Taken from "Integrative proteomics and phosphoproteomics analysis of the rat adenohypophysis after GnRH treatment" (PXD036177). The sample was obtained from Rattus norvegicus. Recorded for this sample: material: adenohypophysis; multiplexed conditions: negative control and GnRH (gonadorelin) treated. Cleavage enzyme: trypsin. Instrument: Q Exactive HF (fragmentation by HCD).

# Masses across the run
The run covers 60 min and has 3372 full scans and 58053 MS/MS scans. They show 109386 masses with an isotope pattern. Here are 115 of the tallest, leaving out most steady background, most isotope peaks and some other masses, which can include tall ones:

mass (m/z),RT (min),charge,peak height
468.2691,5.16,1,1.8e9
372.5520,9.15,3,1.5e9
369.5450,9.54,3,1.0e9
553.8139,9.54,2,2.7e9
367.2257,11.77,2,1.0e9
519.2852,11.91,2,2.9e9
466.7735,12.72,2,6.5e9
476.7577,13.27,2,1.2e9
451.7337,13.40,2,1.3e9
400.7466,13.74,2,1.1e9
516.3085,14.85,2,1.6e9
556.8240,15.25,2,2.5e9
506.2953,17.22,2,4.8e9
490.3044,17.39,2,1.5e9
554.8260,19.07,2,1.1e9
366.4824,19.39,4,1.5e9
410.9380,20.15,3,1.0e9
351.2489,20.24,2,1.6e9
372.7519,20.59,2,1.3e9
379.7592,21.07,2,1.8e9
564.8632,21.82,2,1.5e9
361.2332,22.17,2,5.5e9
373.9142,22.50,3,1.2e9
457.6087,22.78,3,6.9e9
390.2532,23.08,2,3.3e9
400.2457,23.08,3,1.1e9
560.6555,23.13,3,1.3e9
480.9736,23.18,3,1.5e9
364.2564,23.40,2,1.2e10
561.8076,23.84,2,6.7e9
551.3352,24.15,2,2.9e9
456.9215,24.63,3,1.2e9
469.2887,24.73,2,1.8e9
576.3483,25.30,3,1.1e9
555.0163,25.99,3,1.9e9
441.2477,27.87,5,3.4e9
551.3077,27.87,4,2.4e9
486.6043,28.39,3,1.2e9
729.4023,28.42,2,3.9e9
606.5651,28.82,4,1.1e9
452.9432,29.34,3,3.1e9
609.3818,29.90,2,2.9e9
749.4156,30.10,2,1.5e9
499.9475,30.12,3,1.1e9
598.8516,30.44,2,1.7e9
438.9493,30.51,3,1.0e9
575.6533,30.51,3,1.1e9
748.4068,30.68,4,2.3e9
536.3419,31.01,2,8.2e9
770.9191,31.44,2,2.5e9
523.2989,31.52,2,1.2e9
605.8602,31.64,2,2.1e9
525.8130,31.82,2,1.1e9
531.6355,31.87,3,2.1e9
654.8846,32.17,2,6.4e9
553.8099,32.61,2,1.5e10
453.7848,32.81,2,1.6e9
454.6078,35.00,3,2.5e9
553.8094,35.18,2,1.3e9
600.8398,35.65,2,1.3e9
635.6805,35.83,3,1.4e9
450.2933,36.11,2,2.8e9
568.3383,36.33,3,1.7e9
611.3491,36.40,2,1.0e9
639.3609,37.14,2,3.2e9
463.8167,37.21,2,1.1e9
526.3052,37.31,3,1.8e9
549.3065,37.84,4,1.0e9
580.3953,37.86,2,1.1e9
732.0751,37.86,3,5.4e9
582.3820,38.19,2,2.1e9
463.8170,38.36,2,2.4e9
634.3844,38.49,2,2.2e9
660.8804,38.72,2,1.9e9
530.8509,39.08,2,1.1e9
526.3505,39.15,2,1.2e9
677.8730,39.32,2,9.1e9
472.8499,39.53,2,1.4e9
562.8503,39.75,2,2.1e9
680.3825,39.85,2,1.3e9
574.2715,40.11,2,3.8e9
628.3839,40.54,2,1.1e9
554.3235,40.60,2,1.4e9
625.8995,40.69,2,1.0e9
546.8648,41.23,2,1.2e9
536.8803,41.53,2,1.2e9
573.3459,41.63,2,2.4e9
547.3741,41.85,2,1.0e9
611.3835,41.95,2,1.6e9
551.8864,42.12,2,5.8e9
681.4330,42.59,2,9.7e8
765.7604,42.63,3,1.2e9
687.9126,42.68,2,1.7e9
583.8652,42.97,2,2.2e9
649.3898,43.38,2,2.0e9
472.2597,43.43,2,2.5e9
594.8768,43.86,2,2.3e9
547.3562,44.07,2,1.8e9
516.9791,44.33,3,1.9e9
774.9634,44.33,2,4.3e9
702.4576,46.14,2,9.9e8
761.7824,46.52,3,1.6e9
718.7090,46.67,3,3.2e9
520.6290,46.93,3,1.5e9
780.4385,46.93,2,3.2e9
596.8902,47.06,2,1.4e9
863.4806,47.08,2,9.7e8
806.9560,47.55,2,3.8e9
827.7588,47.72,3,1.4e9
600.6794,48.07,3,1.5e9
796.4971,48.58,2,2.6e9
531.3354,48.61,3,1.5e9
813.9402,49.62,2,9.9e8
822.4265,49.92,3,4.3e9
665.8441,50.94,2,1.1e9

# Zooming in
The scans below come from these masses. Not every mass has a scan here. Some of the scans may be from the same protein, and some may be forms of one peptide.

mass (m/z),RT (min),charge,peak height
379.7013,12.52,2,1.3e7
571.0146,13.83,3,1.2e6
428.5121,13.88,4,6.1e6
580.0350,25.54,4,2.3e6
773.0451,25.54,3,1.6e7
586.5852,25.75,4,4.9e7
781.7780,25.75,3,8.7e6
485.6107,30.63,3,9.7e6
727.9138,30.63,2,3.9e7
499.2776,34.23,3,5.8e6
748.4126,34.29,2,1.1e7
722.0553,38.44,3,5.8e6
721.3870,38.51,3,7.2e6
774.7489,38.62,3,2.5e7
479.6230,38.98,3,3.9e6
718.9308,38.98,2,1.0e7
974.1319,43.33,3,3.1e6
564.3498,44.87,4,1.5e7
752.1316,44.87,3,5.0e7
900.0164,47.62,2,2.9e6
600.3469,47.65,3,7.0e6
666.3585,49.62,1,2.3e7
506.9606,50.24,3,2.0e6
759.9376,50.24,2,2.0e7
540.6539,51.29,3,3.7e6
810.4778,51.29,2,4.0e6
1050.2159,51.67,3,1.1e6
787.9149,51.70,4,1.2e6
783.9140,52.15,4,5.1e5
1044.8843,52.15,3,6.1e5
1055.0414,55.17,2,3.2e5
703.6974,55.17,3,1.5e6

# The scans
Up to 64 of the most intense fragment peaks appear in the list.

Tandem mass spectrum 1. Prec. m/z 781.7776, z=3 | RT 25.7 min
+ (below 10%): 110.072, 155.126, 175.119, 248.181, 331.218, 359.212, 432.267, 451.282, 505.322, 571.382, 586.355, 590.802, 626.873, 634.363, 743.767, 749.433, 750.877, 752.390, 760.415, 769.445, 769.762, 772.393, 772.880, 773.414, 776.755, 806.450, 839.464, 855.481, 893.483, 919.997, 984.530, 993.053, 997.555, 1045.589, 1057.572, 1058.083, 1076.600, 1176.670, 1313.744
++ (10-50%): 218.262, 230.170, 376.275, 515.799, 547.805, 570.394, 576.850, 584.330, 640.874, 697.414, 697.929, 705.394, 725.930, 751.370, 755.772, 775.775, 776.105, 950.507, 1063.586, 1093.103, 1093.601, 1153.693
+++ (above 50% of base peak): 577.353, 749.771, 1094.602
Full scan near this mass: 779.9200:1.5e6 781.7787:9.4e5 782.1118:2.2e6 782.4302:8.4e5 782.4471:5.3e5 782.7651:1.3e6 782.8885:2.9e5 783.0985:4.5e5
Top hit: (tmt)-EANK(tmt)EHLLGSTAEEK(tmt)
Assignment confidence: near certain
Fragment matches: imm(H) = 110.072 | whole tag = 230.170 | a1 = 331.218 | b1 = 359.212 | y1 = 376.275 | b4(2+) = 451.282 | y2 = 505.322 | b5(2+) = 515.799 | b6(2+) = 584.330 | y3 = 634.363 | b7(2+) = 640.874 | b8(2+) = 697.414 | y4 = 705.394 | b9(2+) = 725.930 | b10(2+) = 769.445 | p-18(3+) = 775.775 | p-17(3+) = 776.105 | y5 = 806.450 | b12(2+) = 855.481 | y6 = 893.483 | b13(2+) = 919.997 | y7 = 950.507 | b14(2+) = 984.530 | y14(2+) = 993.053 | y8-18 = 1045.589 | y8 = 1063.586 | y9 = 1176.670 | y10 = 1313.744

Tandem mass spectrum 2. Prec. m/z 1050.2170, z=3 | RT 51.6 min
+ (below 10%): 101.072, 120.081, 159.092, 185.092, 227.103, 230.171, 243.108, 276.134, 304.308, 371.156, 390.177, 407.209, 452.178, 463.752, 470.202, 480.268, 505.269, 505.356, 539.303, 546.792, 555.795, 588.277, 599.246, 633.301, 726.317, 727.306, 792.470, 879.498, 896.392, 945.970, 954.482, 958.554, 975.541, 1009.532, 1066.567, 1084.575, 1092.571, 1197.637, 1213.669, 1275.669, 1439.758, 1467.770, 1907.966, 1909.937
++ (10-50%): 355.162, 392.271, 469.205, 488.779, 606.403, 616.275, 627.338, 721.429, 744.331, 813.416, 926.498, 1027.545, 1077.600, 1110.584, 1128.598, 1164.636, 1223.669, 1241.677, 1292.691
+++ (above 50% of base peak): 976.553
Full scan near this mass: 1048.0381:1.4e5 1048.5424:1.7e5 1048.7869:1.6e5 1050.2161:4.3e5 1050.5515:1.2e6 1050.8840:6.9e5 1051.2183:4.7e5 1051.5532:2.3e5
Top hit: unassigned

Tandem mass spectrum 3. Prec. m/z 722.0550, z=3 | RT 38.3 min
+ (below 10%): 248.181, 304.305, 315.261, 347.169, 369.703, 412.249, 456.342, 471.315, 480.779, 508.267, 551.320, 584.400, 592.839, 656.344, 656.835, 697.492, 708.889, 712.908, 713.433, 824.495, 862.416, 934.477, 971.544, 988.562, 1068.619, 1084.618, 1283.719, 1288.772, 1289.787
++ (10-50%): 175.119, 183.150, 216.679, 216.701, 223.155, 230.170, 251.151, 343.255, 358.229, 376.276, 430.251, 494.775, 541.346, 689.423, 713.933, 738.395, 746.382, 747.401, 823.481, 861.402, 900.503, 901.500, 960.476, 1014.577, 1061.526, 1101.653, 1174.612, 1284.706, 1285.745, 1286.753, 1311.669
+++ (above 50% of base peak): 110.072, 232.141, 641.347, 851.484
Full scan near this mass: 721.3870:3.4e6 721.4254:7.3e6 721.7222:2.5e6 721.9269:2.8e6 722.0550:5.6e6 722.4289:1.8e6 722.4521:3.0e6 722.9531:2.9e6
Top hit: (tmt)-EAPNPIHLTVDTGLQN(deam)GR picked at isotope +2
Assignment confidence: very likely
Fragment matches: imm(H) = 110.072 | y1 = 175.119 | internal IH-28 = 223.155 | whole tag = 230.170 | y2 = 232.141 | internal IH = 251.151 | y3 = 347.169 | b2 = 430.251 | b7(2+) = 494.775 | b8(2+) = 551.320 | b9-18(2+) = 592.839 | b4 = 641.347 | y12(2+) = 656.344 | b11(2+) = 708.889 | b5 = 738.395 | y7 = 746.382 | b6 = 851.484 | y8 = 861.402 | y9 = 960.476 | y10 = 1061.526 | y11 = 1174.612 | b10-17 = 1284.706 | y12 = 1311.669

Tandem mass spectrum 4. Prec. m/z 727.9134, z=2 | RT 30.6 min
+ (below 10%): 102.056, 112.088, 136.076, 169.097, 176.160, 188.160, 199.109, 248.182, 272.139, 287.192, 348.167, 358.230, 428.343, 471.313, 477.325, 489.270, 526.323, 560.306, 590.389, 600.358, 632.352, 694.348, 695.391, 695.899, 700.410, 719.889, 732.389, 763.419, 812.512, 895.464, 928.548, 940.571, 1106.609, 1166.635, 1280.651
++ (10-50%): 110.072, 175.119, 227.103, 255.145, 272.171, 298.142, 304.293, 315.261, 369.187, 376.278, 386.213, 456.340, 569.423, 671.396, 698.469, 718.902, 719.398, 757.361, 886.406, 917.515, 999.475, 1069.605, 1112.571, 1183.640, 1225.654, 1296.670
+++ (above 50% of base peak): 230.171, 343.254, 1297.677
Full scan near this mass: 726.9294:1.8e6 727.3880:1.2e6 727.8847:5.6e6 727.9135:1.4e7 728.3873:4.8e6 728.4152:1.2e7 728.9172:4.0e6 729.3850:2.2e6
Top hit: (tmt)-LIIENQENPR
Assignment confidence: near certain
Fragment matches: imm(E) = 102.056 | imm(R-17) = 112.088 | y1 = 175.119 | whole tag = 230.171 | y2-17 = 255.145 | y2 = 272.171 | a1 = 315.261 | b1 = 343.254 | y3-17 = 369.187 | y3 = 386.213 | a2 = 428.343 | b2 = 456.340 | b3 = 569.423 | b4 = 698.469 | p-18(2+) = 718.902 | p-17(2+) = 719.398 | y6 = 757.361 | b5 = 812.512 | y7 = 886.406 | b6 = 940.571 | y8 = 999.475 | b7 = 1069.605 | y9 = 1112.571 | b8-17 = 1166.635 | b8 = 1183.640

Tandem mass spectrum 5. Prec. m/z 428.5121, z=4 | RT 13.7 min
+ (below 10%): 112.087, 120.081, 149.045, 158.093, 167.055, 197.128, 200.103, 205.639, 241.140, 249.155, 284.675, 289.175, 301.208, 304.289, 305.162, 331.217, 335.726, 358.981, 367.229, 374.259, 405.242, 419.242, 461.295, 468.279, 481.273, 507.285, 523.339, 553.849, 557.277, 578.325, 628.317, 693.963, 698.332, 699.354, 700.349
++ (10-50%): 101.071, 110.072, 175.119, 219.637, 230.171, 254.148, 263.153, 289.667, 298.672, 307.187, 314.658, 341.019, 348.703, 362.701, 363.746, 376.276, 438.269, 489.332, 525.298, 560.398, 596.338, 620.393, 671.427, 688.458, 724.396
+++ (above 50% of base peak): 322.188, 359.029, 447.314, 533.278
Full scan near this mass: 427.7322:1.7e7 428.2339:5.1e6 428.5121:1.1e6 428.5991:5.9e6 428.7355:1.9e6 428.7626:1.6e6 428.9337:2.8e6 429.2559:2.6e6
Top hit: (tmt)-HTHEK(tmt)PFK(tmt)
Assignment confidence: very likely
Fragment matches: imm(H) = 110.072 | imm(F) = 120.081 | whole tag = 230.171 | b1 = 367.229 | y1 = 376.276 | b2 = 468.279 | y4(2+) = 489.332 | y2 = 523.339 | y5(2+) = 553.849 | y3 = 620.393

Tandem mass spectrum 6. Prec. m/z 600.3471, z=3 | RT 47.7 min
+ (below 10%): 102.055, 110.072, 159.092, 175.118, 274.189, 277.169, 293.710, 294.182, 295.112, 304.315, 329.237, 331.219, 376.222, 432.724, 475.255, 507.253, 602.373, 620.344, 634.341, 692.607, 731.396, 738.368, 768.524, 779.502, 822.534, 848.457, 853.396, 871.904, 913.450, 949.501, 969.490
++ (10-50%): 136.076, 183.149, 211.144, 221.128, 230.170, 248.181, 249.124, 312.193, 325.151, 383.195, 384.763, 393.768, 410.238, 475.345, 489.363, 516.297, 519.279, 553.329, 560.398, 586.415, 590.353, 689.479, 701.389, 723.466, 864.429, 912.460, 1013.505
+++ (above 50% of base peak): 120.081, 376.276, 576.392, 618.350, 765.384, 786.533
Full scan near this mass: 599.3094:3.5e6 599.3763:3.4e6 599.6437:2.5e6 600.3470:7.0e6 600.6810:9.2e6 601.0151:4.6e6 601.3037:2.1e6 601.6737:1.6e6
Top hit: (tmt)-TMGVM(ox)FTPLTVK(tmt)
Assignment confidence: near certain
Fragment matches: imm(F) = 120.081 | internal PL-28 = 183.149 | internal PL = 211.144 | internal FT-28 = 221.128 | whole tag = 230.170 | internal FT = 249.124 | internal TPL-18 = 294.182 | internal M(ox)F = 295.112 | internal TPL = 312.193 | b1 = 331.219 | y1 = 376.276 | y5-18(2+) = 384.763 | y5(2+) = 393.768 | y2 = 475.345 | b3 = 519.279 | y3 = 576.392 | a4 = 590.353 | b4 = 618.350 | y4 = 689.479 | b5-64 = 701.389 | b5 = 765.384 | y5-18 = 768.524 | y5 = 786.533 | b6-64 = 848.457 | b6 = 912.460 | b7-64 = 949.501 | b7 = 1013.505

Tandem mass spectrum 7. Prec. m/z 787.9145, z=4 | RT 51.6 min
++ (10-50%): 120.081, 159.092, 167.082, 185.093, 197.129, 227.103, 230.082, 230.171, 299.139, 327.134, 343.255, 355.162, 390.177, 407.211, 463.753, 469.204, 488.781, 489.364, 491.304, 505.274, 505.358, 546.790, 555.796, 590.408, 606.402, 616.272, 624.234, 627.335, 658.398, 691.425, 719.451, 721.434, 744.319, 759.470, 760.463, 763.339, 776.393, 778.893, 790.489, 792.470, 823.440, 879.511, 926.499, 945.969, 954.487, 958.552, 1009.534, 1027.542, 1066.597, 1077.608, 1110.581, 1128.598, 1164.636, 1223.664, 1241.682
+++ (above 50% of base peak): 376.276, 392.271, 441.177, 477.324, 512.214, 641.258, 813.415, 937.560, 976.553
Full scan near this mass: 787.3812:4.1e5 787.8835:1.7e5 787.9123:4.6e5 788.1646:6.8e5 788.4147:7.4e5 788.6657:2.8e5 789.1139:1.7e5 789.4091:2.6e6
Top hit: unidentified

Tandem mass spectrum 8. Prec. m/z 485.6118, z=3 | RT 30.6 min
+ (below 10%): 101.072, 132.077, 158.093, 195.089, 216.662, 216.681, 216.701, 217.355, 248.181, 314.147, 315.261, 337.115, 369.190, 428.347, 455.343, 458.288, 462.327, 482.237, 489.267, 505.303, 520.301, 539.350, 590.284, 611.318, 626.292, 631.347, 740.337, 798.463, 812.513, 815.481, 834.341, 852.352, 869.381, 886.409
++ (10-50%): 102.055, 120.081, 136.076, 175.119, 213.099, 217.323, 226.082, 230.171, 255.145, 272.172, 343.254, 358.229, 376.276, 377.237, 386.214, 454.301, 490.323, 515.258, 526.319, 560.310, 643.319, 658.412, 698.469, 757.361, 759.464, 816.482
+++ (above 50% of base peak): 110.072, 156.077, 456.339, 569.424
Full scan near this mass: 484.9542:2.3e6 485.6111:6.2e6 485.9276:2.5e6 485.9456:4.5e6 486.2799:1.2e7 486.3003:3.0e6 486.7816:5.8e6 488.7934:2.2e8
Same neutral mass as scan 4, at another charge and at about the same time. Recurring here: scan 4's b3, b4, b5, y1, y2, y3, y6 and y7.
Top hit: (tmt)-LIIENQENPR
Assignment confidence: near certain
Fragment matches: imm(Q) = 101.072 | imm(E) = 102.055 | y1-17 = 158.093 | y1 = 175.119 | whole tag = 230.171 | y2-17 = 255.145 | y2 = 272.172 | a1 = 315.261 | b1 = 343.254 | y3-17 = 369.190 | y3 = 386.214 | a2 = 428.347 | b2 = 456.339 | y4 = 515.258 | b3 = 569.424 | y5-17 = 626.292 | y5 = 643.319 | b4 = 698.469 | y6-17 = 740.337 | y6 = 757.361 | b5 = 812.513 | y7-17 = 869.381 | y7 = 886.409

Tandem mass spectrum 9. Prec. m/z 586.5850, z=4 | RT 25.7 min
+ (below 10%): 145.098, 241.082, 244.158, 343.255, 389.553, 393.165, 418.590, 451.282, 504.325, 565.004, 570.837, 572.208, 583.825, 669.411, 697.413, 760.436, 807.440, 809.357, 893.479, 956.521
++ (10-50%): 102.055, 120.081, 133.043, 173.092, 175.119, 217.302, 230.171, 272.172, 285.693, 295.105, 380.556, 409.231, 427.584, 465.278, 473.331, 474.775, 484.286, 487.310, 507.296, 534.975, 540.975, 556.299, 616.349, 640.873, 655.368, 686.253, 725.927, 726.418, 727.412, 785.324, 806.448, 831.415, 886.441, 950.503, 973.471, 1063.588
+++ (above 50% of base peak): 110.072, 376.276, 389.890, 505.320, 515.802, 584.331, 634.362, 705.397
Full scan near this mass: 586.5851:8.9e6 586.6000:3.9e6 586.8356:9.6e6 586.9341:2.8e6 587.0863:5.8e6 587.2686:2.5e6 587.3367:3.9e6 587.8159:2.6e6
The same neutral mass as scan 1, at another charge and at about the same time. Shared peaks include scan 1's y1, y2, y3, y4, y5, y6, y7 and y8.
Top hit: (tmt)-EANK(tmt)EHLLGSTAEEK(tmt)
Assignment confidence: near certain
Fragment matches: imm(E) = 102.055 | imm(H) = 110.072 | internal TA-28 = 145.098 | internal TA = 173.092 | whole tag = 230.171 | y2-18(2+) = 244.158 | y1 = 376.276 | b6(3+) = 389.890 | b7(3+) = 427.584 | b4(2+) = 451.282 | b8(3+) = 465.278 | b9(3+) = 484.286 | y2-18 = 487.310 | y2 = 505.320 | b5(2+) = 515.802 | b6(2+) = 584.331 | y3-18 = 616.349 | y3 = 634.362 | b7(2+) = 640.873 | b8(2+) = 697.413 | y4 = 705.397 | b9(2+) = 725.927 | b10-18(2+) = 760.436 | y5 = 806.448 | y6 = 893.479 | y7 = 950.503 | y8 = 1063.588

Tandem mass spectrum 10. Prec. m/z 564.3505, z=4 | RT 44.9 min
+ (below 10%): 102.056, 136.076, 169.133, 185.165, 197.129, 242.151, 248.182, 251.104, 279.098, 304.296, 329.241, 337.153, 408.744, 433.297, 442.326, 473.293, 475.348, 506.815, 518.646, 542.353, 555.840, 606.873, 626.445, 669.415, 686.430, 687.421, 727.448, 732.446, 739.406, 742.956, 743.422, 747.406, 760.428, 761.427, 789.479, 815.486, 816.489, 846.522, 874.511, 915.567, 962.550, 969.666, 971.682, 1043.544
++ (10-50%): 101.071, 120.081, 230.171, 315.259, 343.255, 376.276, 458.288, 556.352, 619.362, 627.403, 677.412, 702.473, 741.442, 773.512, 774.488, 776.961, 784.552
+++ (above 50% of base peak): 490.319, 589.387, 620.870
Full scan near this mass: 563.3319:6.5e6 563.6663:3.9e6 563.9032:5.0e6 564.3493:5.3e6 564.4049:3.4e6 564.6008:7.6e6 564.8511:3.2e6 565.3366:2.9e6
Top hit: (tmt)-NVK(tmt)DPVEIQALVNK(tmt)
Assignment confidence: near certain
Fragment matches: imm(Q) = 101.071 | imm(E) = 102.056 | internal PV-28 = 169.133 | internal PV = 197.129 | whole tag = 230.171 | internal IQ = 242.151 | y1 = 376.276 | b4(2+) = 458.288 | y2-17 = 473.293 | y2 = 490.319 | b5(2+) = 506.815 | b6(2+) = 556.352 | y3 = 589.387 | b7(2+) = 620.870 | internal VK(tmt)DP = 669.415 | b8(2+) = 677.412 | y4 = 702.473 | b9(2+) = 741.442 | y5 = 773.512 | b10(2+) = 776.961 | b4 = 915.567

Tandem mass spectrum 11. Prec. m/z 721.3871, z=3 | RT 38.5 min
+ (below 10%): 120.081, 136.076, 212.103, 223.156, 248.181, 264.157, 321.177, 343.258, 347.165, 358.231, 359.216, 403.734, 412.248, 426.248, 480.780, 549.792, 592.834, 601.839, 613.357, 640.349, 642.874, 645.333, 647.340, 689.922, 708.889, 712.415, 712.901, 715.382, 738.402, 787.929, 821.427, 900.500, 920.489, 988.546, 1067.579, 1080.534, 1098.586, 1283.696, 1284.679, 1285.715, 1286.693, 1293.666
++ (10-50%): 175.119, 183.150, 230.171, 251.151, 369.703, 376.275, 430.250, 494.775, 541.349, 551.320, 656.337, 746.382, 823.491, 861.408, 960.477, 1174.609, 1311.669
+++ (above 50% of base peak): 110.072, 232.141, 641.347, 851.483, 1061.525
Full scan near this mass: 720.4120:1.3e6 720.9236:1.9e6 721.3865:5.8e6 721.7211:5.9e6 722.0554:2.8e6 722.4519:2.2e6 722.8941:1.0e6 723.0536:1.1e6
Top hit: (tmt)-EAPNPIHLTVDTGLQN(deam)GR
Assignment confidence: near certain
Fragment matches: imm(H) = 110.072 | y1 = 175.119 | internal PN = 212.103 | internal IH-28 = 223.156 | whole tag = 230.171 | y2 = 232.141 | internal IH = 251.151 | y3 = 347.165 | b1 = 359.216 | b2 = 430.250 | b7(2+) = 494.775 | b8(2+) = 551.320 | b9-18(2+) = 592.834 | b9(2+) = 601.839 | b4 = 641.347 | y6 = 645.333 | y12(2+) = 656.337 | b11(2+) = 708.889 | p-18(3+) = 715.382 | b5 = 738.402 | y7 = 746.382 | b13(2+) = 787.929 | a6 = 823.491 | b6 = 851.483 | y8 = 861.408 | y9 = 960.477 | b7 = 988.546 | y10 = 1061.525 | y11 = 1174.609 | y12-18 = 1293.666 | y12 = 1311.669

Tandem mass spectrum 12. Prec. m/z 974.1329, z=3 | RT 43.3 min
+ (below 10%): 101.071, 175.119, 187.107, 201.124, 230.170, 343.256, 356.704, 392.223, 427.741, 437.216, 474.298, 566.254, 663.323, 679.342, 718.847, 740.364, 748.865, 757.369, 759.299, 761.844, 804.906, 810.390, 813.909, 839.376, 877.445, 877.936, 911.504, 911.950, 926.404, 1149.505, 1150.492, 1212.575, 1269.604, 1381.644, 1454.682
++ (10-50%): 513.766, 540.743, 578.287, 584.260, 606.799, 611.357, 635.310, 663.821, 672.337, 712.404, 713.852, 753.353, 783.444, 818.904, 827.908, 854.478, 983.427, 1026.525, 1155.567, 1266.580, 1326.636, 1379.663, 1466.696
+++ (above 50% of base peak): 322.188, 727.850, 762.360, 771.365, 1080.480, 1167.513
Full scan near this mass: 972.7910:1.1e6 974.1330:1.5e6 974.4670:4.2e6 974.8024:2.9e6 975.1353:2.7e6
Top hit: (tmt)-LMHTAAGDEGGGQSLVSPGSC(cam)LEDFR
Assignment confidence: near certain
Fragment matches: imm(Q) = 101.071 | y1 = 175.119 | internal VS = 187.107 | internal SL = 201.124 | whole tag = 230.170 | y2 = 322.188 | b1 = 343.256 | b4(2+) = 356.704 | b5(2+) = 392.223 | b6(2+) = 427.741 | y3 = 437.216 | b2 = 474.298 | b8(2+) = 513.766 | y9(2+) = 540.743 | y4 = 566.254 | b9(2+) = 578.287 | y10(2+) = 584.260 | b10(2+) = 606.799 | b3 = 611.357 | b11(2+) = 635.310 | b12(2+) = 663.821 | y5 = 679.342 | b4 = 712.404 | b13-18(2+) = 718.847 | b13(2+) = 727.850 | b14-18(2+) = 762.360 | b14(2+) = 771.365 | b5 = 783.444 | b15-18(2+) = 818.904 | b15(2+) = 827.908 | y6 = 839.376 | b6 = 854.478 | b16(2+) = 877.445 | b7 = 911.504 | b17-18(2+) = 911.950 | y7 = 926.404 | y8 = 983.427 | b8 = 1026.525 | y9 = 1080.480 | y10-18 = 1149.505 | y10-17 = 1150.492 | b9 = 1155.567 | y10 = 1167.513 | y11 = 1266.580 | b11 = 1269.604 | b12 = 1326.636 | y12 = 1379.663 | b13 = 1454.682 | y13 = 1466.696

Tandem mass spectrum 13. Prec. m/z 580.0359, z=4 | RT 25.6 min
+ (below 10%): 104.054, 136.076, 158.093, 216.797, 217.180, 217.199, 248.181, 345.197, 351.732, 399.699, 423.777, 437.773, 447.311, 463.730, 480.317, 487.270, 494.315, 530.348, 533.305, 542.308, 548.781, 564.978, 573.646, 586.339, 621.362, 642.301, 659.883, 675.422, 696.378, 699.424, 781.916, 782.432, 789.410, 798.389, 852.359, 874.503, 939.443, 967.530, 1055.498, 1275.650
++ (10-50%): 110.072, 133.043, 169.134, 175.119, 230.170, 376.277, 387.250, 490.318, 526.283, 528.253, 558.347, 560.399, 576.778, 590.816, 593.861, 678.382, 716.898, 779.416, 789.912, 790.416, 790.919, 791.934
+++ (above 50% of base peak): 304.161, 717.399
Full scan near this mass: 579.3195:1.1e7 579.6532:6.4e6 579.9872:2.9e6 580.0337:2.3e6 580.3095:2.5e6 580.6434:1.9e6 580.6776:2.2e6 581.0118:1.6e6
Top hit: (tmt)-HSQTDQEPMC(cam)PVGMNK(tmt)
Assignment confidence: near certain
Fragment matches: imm(M) = 104.054 | imm(H) = 110.072 | imm(C(cam)) = 133.043 | whole tag = 230.170 | y1 = 376.277 | b5(2+) = 399.699 | b6(2+) = 463.730 | y2 = 490.318 | b7(2+) = 528.253 | b8(2+) = 576.778 | y3 = 621.362 | b9(2+) = 642.301 | y4 = 678.382 | b5 = 798.389 | y6 = 874.503 | b7 = 1055.498
Likely interfering peptide: (tmt)-EQVLTC(cam)PQLHER/3 at m/z 580.31, with y1 = 175.119 | y2 = 304.161 | b2 = 487.270 | b3 = 586.339 | b4 = 699.424 | y6 = 779.416 | y7 = 939.443

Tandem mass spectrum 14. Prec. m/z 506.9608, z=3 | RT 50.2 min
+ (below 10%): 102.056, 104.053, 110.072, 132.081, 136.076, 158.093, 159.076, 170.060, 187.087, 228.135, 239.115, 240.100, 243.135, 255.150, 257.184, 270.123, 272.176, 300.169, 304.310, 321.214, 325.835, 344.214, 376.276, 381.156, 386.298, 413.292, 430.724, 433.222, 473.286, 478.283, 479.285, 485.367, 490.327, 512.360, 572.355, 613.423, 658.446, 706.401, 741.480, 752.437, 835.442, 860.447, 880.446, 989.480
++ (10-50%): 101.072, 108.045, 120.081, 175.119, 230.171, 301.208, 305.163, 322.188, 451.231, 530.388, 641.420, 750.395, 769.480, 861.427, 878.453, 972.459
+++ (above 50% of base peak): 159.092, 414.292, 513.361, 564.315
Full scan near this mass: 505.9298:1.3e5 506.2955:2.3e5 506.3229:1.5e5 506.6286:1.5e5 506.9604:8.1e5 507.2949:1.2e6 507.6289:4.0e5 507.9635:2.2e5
Top hit: (tmt)-ALVQQWLEFR
Assignment confidence: near certain
Fragment matches: imm(Q) = 101.072 | imm(E) = 102.056 | imm(F) = 120.081 | y1-17 = 158.093 | imm(W) = 159.092 | y1 = 175.119 | internal VQ = 228.135 | whole tag = 230.171 | internal LE = 243.135 | internal WL-28 = 272.176 | internal WL = 300.169 | b1 = 301.208 | y2-17 = 305.163 | y2 = 322.188 | a2 = 386.298 | b2 = 414.292 | y6-18(2+) = 430.724 | y3-18 = 433.222 | y3 = 451.231 | a3 = 485.367 | b3 = 513.361 | y4 = 564.315 | a4 = 613.423 | b4 = 641.420 | a5 = 741.480 | y5 = 750.395 | b5 = 769.480 | y6-18 = 860.447 | y6-17 = 861.427 | y6 = 878.453 | y7-17 = 989.480

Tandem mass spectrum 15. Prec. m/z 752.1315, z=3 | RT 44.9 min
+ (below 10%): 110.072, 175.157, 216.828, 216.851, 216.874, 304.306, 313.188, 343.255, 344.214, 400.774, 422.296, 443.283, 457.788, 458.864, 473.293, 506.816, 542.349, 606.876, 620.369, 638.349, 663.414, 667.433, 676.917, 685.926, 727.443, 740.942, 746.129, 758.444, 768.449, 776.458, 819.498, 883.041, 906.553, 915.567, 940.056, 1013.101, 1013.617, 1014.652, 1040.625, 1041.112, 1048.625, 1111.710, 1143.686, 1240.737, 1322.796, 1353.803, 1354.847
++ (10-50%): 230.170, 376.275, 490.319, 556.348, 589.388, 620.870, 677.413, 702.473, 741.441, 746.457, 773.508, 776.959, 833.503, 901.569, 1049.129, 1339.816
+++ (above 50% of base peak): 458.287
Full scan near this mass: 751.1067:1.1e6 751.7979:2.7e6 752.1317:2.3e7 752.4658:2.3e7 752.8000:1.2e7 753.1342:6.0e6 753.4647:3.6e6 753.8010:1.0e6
Same neutral mass as scan 10, at another charge and at about the same time. Shared peaks include that scan's b8(2+), b9(2+), b10(2+), y1, y2, y3, y4 and y5.
Top hit: (tmt)-NVK(tmt)DPVEIQALVNK(tmt)
Assignment confidence: near certain
Fragment matches: whole tag = 230.170 | internal IQA = 313.188 | b1 = 344.214 | y1 = 376.275 | b3(2+) = 400.774 | b2 = 443.283 | b4(2+) = 458.287 | y2-17 = 473.293 | y2 = 490.319 | b5(2+) = 506.816 | b6(2+) = 556.348 | y3 = 589.388 | b7(2+) = 620.870 | internal PVEIQA = 638.349 | b8(2+) = 677.413 | y4 = 702.473 | b9(2+) = 741.441 | p-18(3+) = 746.129 | p-17(3+) = 746.457 | b10-17(2+) = 768.449 | y5 = 773.508 | b10(2+) = 776.959 | b11(2+) = 833.503 | b12(2+) = 883.041 | y6 = 901.569 | y12(2+) = 906.553 | b4 = 915.567 | b13(2+) = 940.056 | y7 = 1014.652 | y8 = 1143.686 | b7 = 1240.737 | y10-17 = 1322.796 | y10 = 1339.816

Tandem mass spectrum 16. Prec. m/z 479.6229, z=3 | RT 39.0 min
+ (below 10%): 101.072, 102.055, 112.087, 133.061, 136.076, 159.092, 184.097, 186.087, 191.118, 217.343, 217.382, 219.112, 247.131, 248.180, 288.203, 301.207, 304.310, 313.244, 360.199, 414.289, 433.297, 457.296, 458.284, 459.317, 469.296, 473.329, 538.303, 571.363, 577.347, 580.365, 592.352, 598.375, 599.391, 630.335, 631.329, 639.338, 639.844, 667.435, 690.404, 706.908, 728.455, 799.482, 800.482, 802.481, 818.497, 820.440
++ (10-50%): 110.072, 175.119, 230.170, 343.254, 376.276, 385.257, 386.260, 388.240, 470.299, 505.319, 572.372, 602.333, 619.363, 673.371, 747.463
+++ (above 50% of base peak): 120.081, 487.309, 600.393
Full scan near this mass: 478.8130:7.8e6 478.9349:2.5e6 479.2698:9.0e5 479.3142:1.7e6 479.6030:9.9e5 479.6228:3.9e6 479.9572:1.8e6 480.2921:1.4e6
Top hit: (tmt)-ASVLFANEK(tmt)
Assignment confidence: near certain
Fragment matches: imm(E) = 102.055 | imm(F) = 120.081 | internal AN = 186.087 | internal FA-28 = 191.118 | internal FA = 219.112 | whole tag = 230.170 | b1 = 301.207 | y1 = 376.276 | b2 = 388.240 | a3 = 459.317 | b3-18 = 469.296 | b3 = 487.309 | y2 = 505.319 | b4 = 600.393 | y3-17 = 602.333 | y3 = 619.363 | y4-17 = 673.371 | y4 = 690.404 | b5 = 747.463 | b6-18 = 800.482 | b6 = 818.497 | y5-17 = 820.440

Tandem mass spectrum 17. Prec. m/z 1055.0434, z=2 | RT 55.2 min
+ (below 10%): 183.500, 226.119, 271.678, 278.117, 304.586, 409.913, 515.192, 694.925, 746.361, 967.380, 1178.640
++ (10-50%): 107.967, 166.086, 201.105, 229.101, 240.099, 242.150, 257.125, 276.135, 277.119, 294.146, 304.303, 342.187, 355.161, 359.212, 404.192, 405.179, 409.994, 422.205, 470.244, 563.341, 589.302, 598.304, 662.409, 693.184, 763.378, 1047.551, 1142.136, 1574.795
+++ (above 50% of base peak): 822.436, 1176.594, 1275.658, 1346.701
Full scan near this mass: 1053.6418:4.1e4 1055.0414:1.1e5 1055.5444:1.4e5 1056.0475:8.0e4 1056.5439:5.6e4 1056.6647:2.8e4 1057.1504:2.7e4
Top hit: (tmt)-LGYVC(cam)PQEVAPMLQQF
Assignment confidence: near certain
Fragment matches: y1 = 166.086 | internal PM-28 = 201.105 | internal PQ = 226.119 | internal PM = 229.101 | internal LQ = 242.150 | internal QQ = 257.125 | y2-18 = 276.135 | y2-17 = 277.119 | y2 = 294.146 | internal PML = 342.187 | internal PQE = 355.161 | y3-18 = 404.192 | y3-17 = 405.179 | y3 = 422.205 | internal PMLQ = 470.244 | internal C(cam)PQE = 515.192 | b3 = 563.341 | internal PMLQQ = 598.304 | b4 = 662.409 | y6-17 = 746.361 | y6 = 763.378 | b5 = 822.436 | b7 = 1047.551 | b8 = 1176.594 | b9 = 1275.658 | b10 = 1346.701 | b12 = 1574.795

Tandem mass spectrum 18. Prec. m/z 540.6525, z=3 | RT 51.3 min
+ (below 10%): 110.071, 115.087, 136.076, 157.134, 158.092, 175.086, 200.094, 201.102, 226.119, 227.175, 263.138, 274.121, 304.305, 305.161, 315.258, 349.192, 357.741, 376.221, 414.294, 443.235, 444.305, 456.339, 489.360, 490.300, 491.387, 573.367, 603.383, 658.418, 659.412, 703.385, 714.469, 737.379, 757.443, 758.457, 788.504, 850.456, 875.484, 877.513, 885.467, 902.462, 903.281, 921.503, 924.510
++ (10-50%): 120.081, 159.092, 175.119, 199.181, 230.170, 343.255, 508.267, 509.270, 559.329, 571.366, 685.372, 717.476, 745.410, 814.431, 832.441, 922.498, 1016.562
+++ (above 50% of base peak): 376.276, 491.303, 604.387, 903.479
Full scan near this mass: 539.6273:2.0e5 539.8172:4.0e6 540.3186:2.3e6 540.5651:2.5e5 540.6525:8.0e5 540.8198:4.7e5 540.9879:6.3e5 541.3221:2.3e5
Top hit: (tmt)-LTDWSALLDK(tmt)
Assignment confidence: near certain
Fragment matches: imm(W) = 159.092 | internal LL-28 = 199.181 | internal LL = 227.175 | whole tag = 230.170 | internal WS = 274.121 | a1 = 315.258 | b1 = 343.255 | y1 = 376.276 | b2 = 444.305 | y2 = 491.303 | b3 = 559.329 | y3 = 604.387 | y4 = 717.476 | b4 = 745.410 | y5 = 788.504 | b5-18 = 814.431 | b5 = 832.441 | a6 = 875.484 | b6-18 = 885.467 | b6 = 903.479 | b7 = 1016.562

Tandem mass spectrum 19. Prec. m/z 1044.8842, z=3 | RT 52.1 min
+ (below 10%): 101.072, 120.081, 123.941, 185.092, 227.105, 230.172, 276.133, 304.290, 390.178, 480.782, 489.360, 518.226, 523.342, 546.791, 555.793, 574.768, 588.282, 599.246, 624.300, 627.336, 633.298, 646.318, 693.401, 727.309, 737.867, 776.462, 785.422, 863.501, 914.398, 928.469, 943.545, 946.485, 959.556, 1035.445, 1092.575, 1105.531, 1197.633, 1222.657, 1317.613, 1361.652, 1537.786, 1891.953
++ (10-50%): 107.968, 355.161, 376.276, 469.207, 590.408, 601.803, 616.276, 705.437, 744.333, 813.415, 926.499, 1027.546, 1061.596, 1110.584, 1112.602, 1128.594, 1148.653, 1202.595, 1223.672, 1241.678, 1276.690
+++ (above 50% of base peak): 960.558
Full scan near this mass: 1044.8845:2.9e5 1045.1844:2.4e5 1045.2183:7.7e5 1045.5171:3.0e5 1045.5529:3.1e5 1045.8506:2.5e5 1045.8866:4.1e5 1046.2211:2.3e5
Top hit: (tmt)-YSFWLTTIPEQNFQSTPSADTLK(tmt)
Assignment confidence: near certain
Fragment matches: imm(Q) = 101.072 | imm(F) = 120.081 | internal PS = 185.092 | whole tag = 230.172 | internal FQ = 276.133 | internal PEQ = 355.161 | y1 = 376.276 | internal QNF = 390.178 | internal PEQN = 469.207 | y7(2+) = 480.782 | y2 = 489.360 | y3 = 590.408 | internal PEQNF = 616.276 | b3 = 627.336 | y4 = 705.437 | internal PEQNFQ = 744.333 | a4 = 785.422 | b4 = 813.415 | y6 = 863.501 | b5 = 926.499 | y15(2+) = 946.485 | y7 = 960.558 | b6 = 1027.546 | y8 = 1061.596 | b7-18 = 1110.584 | b7 = 1128.594 | b8-18 = 1223.672 | b8 = 1241.678 | y10 = 1276.690 | y15 = 1891.953

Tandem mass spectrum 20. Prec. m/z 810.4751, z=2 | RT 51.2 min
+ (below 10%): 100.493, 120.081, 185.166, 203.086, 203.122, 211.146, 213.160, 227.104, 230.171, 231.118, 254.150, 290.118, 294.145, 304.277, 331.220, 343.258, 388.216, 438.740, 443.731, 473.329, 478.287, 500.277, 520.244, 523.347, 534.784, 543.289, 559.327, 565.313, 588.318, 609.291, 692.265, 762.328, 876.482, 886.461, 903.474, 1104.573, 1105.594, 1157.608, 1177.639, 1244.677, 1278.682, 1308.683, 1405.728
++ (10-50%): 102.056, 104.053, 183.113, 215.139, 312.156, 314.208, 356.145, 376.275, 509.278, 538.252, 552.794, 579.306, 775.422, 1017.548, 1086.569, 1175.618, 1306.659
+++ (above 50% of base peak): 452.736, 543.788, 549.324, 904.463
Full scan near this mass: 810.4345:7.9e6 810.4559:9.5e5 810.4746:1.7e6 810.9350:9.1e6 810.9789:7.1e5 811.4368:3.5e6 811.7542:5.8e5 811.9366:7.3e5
The same neutral mass as scan 18, at another charge and at about the same time. Recurring here: scan 18's b1, b3, b6 and y1.
Top hit: (tmt)-LTDWSALLDK(tmt)
Assignment confidence: very likely
Fragment matches: whole tag = 230.171 | b1 = 343.258 | y1 = 376.275 | b3 = 559.327 | b6 = 903.474 | b9 = 1244.677

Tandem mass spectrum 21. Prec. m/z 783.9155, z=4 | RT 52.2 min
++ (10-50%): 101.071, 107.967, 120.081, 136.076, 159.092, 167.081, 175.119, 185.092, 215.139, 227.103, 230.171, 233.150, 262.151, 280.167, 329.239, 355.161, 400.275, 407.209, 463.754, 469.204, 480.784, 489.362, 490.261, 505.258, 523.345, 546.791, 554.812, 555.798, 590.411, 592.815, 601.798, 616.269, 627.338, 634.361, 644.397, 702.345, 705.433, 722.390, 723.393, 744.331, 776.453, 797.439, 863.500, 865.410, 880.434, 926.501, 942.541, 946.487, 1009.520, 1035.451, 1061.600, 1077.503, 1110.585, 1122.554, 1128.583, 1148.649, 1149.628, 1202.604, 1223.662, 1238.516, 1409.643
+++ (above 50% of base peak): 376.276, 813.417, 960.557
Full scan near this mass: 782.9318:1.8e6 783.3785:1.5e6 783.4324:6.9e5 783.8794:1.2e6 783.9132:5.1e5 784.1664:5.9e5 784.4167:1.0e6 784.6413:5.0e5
Same neutral mass as scan 19, at another charge and at about the same time. Recurring here: scan 19's y2, y3, y4, y6, y7, y7(2+), y8 and y15(2+).
Top hit: (tmt)-YSFWLTTIPEQNFQSTPSADTLK(tmt)
Assignment confidence: near certain
Fragment matches: imm(Q) = 101.071 | imm(F) = 120.081 | imm(Y) = 136.076 | imm(W) = 159.092 | internal PS-18 = 167.081 | internal PS = 185.092 | internal LT = 215.139 | internal PE = 227.103 | whole tag = 230.171 | internal PEQ = 355.161 | y1 = 376.276 | internal PEQN = 469.204 | y7(2+) = 480.784 | y2 = 489.362 | y3 = 590.411 | b3 = 627.338 | y4 = 705.433 | internal PEQNFQ = 744.331 | b4 = 813.417 | y6 = 863.500 | b5 = 926.501 | y7-18 = 942.541 | y15(2+) = 946.487 | y7 = 960.557 | y8 = 1061.600 | b7-18 = 1110.585 | b7 = 1128.583 | y9 = 1148.649 | b8-18 = 1223.662

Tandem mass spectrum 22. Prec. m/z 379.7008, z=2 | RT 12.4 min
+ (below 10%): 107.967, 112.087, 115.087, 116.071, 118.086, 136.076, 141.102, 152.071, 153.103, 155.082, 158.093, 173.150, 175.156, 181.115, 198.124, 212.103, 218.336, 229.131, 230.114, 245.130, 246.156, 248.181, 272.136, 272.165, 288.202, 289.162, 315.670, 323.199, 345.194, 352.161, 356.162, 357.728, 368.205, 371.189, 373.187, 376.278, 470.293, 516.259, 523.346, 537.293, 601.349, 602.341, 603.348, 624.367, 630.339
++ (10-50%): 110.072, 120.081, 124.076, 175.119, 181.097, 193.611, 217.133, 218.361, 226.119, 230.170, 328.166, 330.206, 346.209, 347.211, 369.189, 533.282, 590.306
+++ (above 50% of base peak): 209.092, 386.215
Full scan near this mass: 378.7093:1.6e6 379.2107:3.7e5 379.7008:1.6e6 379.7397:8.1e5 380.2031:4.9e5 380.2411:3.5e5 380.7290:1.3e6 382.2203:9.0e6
Top hit: not identified

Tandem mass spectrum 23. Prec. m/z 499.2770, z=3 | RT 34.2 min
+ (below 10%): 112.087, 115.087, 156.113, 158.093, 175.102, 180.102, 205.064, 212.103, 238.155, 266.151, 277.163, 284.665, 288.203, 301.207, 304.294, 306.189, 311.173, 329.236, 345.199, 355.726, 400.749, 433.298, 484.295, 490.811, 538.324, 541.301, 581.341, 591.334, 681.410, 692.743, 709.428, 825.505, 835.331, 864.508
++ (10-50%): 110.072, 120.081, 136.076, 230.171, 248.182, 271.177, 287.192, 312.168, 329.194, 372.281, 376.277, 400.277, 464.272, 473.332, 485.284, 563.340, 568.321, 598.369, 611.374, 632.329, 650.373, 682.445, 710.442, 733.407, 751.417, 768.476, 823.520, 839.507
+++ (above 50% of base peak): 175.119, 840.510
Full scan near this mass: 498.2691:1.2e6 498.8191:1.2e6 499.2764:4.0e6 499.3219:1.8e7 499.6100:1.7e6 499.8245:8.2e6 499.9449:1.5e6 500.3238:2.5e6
Top hit: (tmt)-AYVSTLM(ox)GVPGR
Assignment confidence: near certain
Fragment matches: imm(R-17) = 112.087 | imm(Y) = 136.076 | y1-17 = 158.093 | y1 = 175.119 | whole tag = 230.171 | b1 = 301.207 | internal GVPG = 311.173 | y3-17 = 312.168 | y3 = 329.194 | b2 = 464.272 | y5 = 485.284 | b3 = 563.340 | y6-64 = 568.321 | b4 = 650.373 | y7-64 = 681.410 | b5-18 = 733.407 | b5 = 751.417 | b6 = 864.508

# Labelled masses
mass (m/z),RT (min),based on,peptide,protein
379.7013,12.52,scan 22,unlabelled,-
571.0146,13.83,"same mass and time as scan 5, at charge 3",(tmt)-HTHEK(tmt)PFK(tmt),Ctcf
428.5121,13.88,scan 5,(tmt)-HTHEK(tmt)PFK(tmt),Ctcf
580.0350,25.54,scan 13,(tmt)-HSQTDQEPMC(cam)PVGMNK(tmt),Col4a2
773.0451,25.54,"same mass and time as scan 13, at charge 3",(tmt)-HSQTDQEPMC(cam)PVGMNK(tmt),Col4a2
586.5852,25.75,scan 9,(tmt)-EANK(tmt)EHLLGSTAEEK(tmt),Eef1e1
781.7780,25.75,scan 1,(tmt)-EANK(tmt)EHLLGSTAEEK(tmt),Eef1e1
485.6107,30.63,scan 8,(tmt)-LIIENQENPR,Lyrm4
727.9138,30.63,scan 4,(tmt)-LIIENQENPR,Lyrm4
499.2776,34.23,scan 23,(tmt)-AYVSTLM(ox)GVPGR,Eif3f
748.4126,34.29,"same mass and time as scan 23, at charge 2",(tmt)-AYVSTLM(ox)GVPGR,Eif3f
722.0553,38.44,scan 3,(tmt)-EAPNPIHLTVDTGLQN(deam)GR picked at isotope +2,Eif3f
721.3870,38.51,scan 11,(tmt)-EAPNPIHLTVDTGLQN(deam)GR,Eif3f
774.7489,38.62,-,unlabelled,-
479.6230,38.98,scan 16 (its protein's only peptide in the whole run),(tmt)-ASVLFANEK(tmt),Cdc27 (rests on one peptide)
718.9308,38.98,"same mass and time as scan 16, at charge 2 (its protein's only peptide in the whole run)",(tmt)-ASVLFANEK(tmt),Cdc27 (rests on one peptide)
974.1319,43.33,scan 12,(tmt)-LMHTAAGDEGGGQSLVSPGSC(cam)LEDFR,Col4a2
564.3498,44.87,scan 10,(tmt)-NVK(tmt)DPVEIQALVNK(tmt),Lyrm4
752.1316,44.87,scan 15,(tmt)-NVK(tmt)DPVEIQALVNK(tmt),Lyrm4
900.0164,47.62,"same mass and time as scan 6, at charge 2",(tmt)-TMGVM(ox)FTPLTVK(tmt),Eif3f
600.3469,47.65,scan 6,(tmt)-TMGVM(ox)FTPLTVK(tmt),Eif3f
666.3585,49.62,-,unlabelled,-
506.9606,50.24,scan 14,(tmt)-ALVQQWLEFR,Eef1e1
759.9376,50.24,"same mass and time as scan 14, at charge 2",(tmt)-ALVQQWLEFR,Eef1e1
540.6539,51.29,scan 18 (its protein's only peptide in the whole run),(tmt)-LTDWSALLDK(tmt),Pkn2 (rests on one peptide)
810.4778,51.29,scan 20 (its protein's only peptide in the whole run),(tmt)-LTDWSALLDK(tmt),Pkn2 (rests on one peptide)
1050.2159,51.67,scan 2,unlabelled,-
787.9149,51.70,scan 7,unlabelled,-
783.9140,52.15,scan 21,(tmt)-YSFWLTTIPEQNFQSTPSADTLK(tmt),Col4a2
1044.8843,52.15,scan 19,(tmt)-YSFWLTTIPEQNFQSTPSADTLK(tmt),Col4a2
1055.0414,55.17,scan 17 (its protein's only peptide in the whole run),(tmt)-LGYVC(cam)PQEVAPMLQQF,Tnpo2 (rests on one peptide)
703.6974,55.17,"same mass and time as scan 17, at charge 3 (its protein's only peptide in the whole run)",(tmt)-LGYVC(cam)PQEVAPMLQQF,Tnpo2 (rests on one peptide)

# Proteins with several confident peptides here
- Scans 1, 9 and 14: 2 peptides of Eukaryotic translation elongation factor 1 epsilon 1 (Eef1e1, A0A8I6A4G8). These scans cover residues 54-78 of its 223 residues.
- Scans 3, 6, 11 and 23: 3 peptides of Eukaryotic translation initiation factor 3 subunit F (Eif3f, D4AC36). These scans cover residues 197-214 and 219-242 of its 361 residues.
- Scans 4, 8, 10 and 15: 2 peptides of LYR motif containing 4 (Lyrm4, D3ZYM7). These scans cover residues 45-58 and 81-90 of its 91 residues.
- Scans 12, 13, 19 and 21: 3 peptides of Collagen type IV alpha 2 chain (Col4a2, F1M6Q3). These scans cover residues 1490-1505, 1621-1646 and 1667-1689 of its 1707 residues.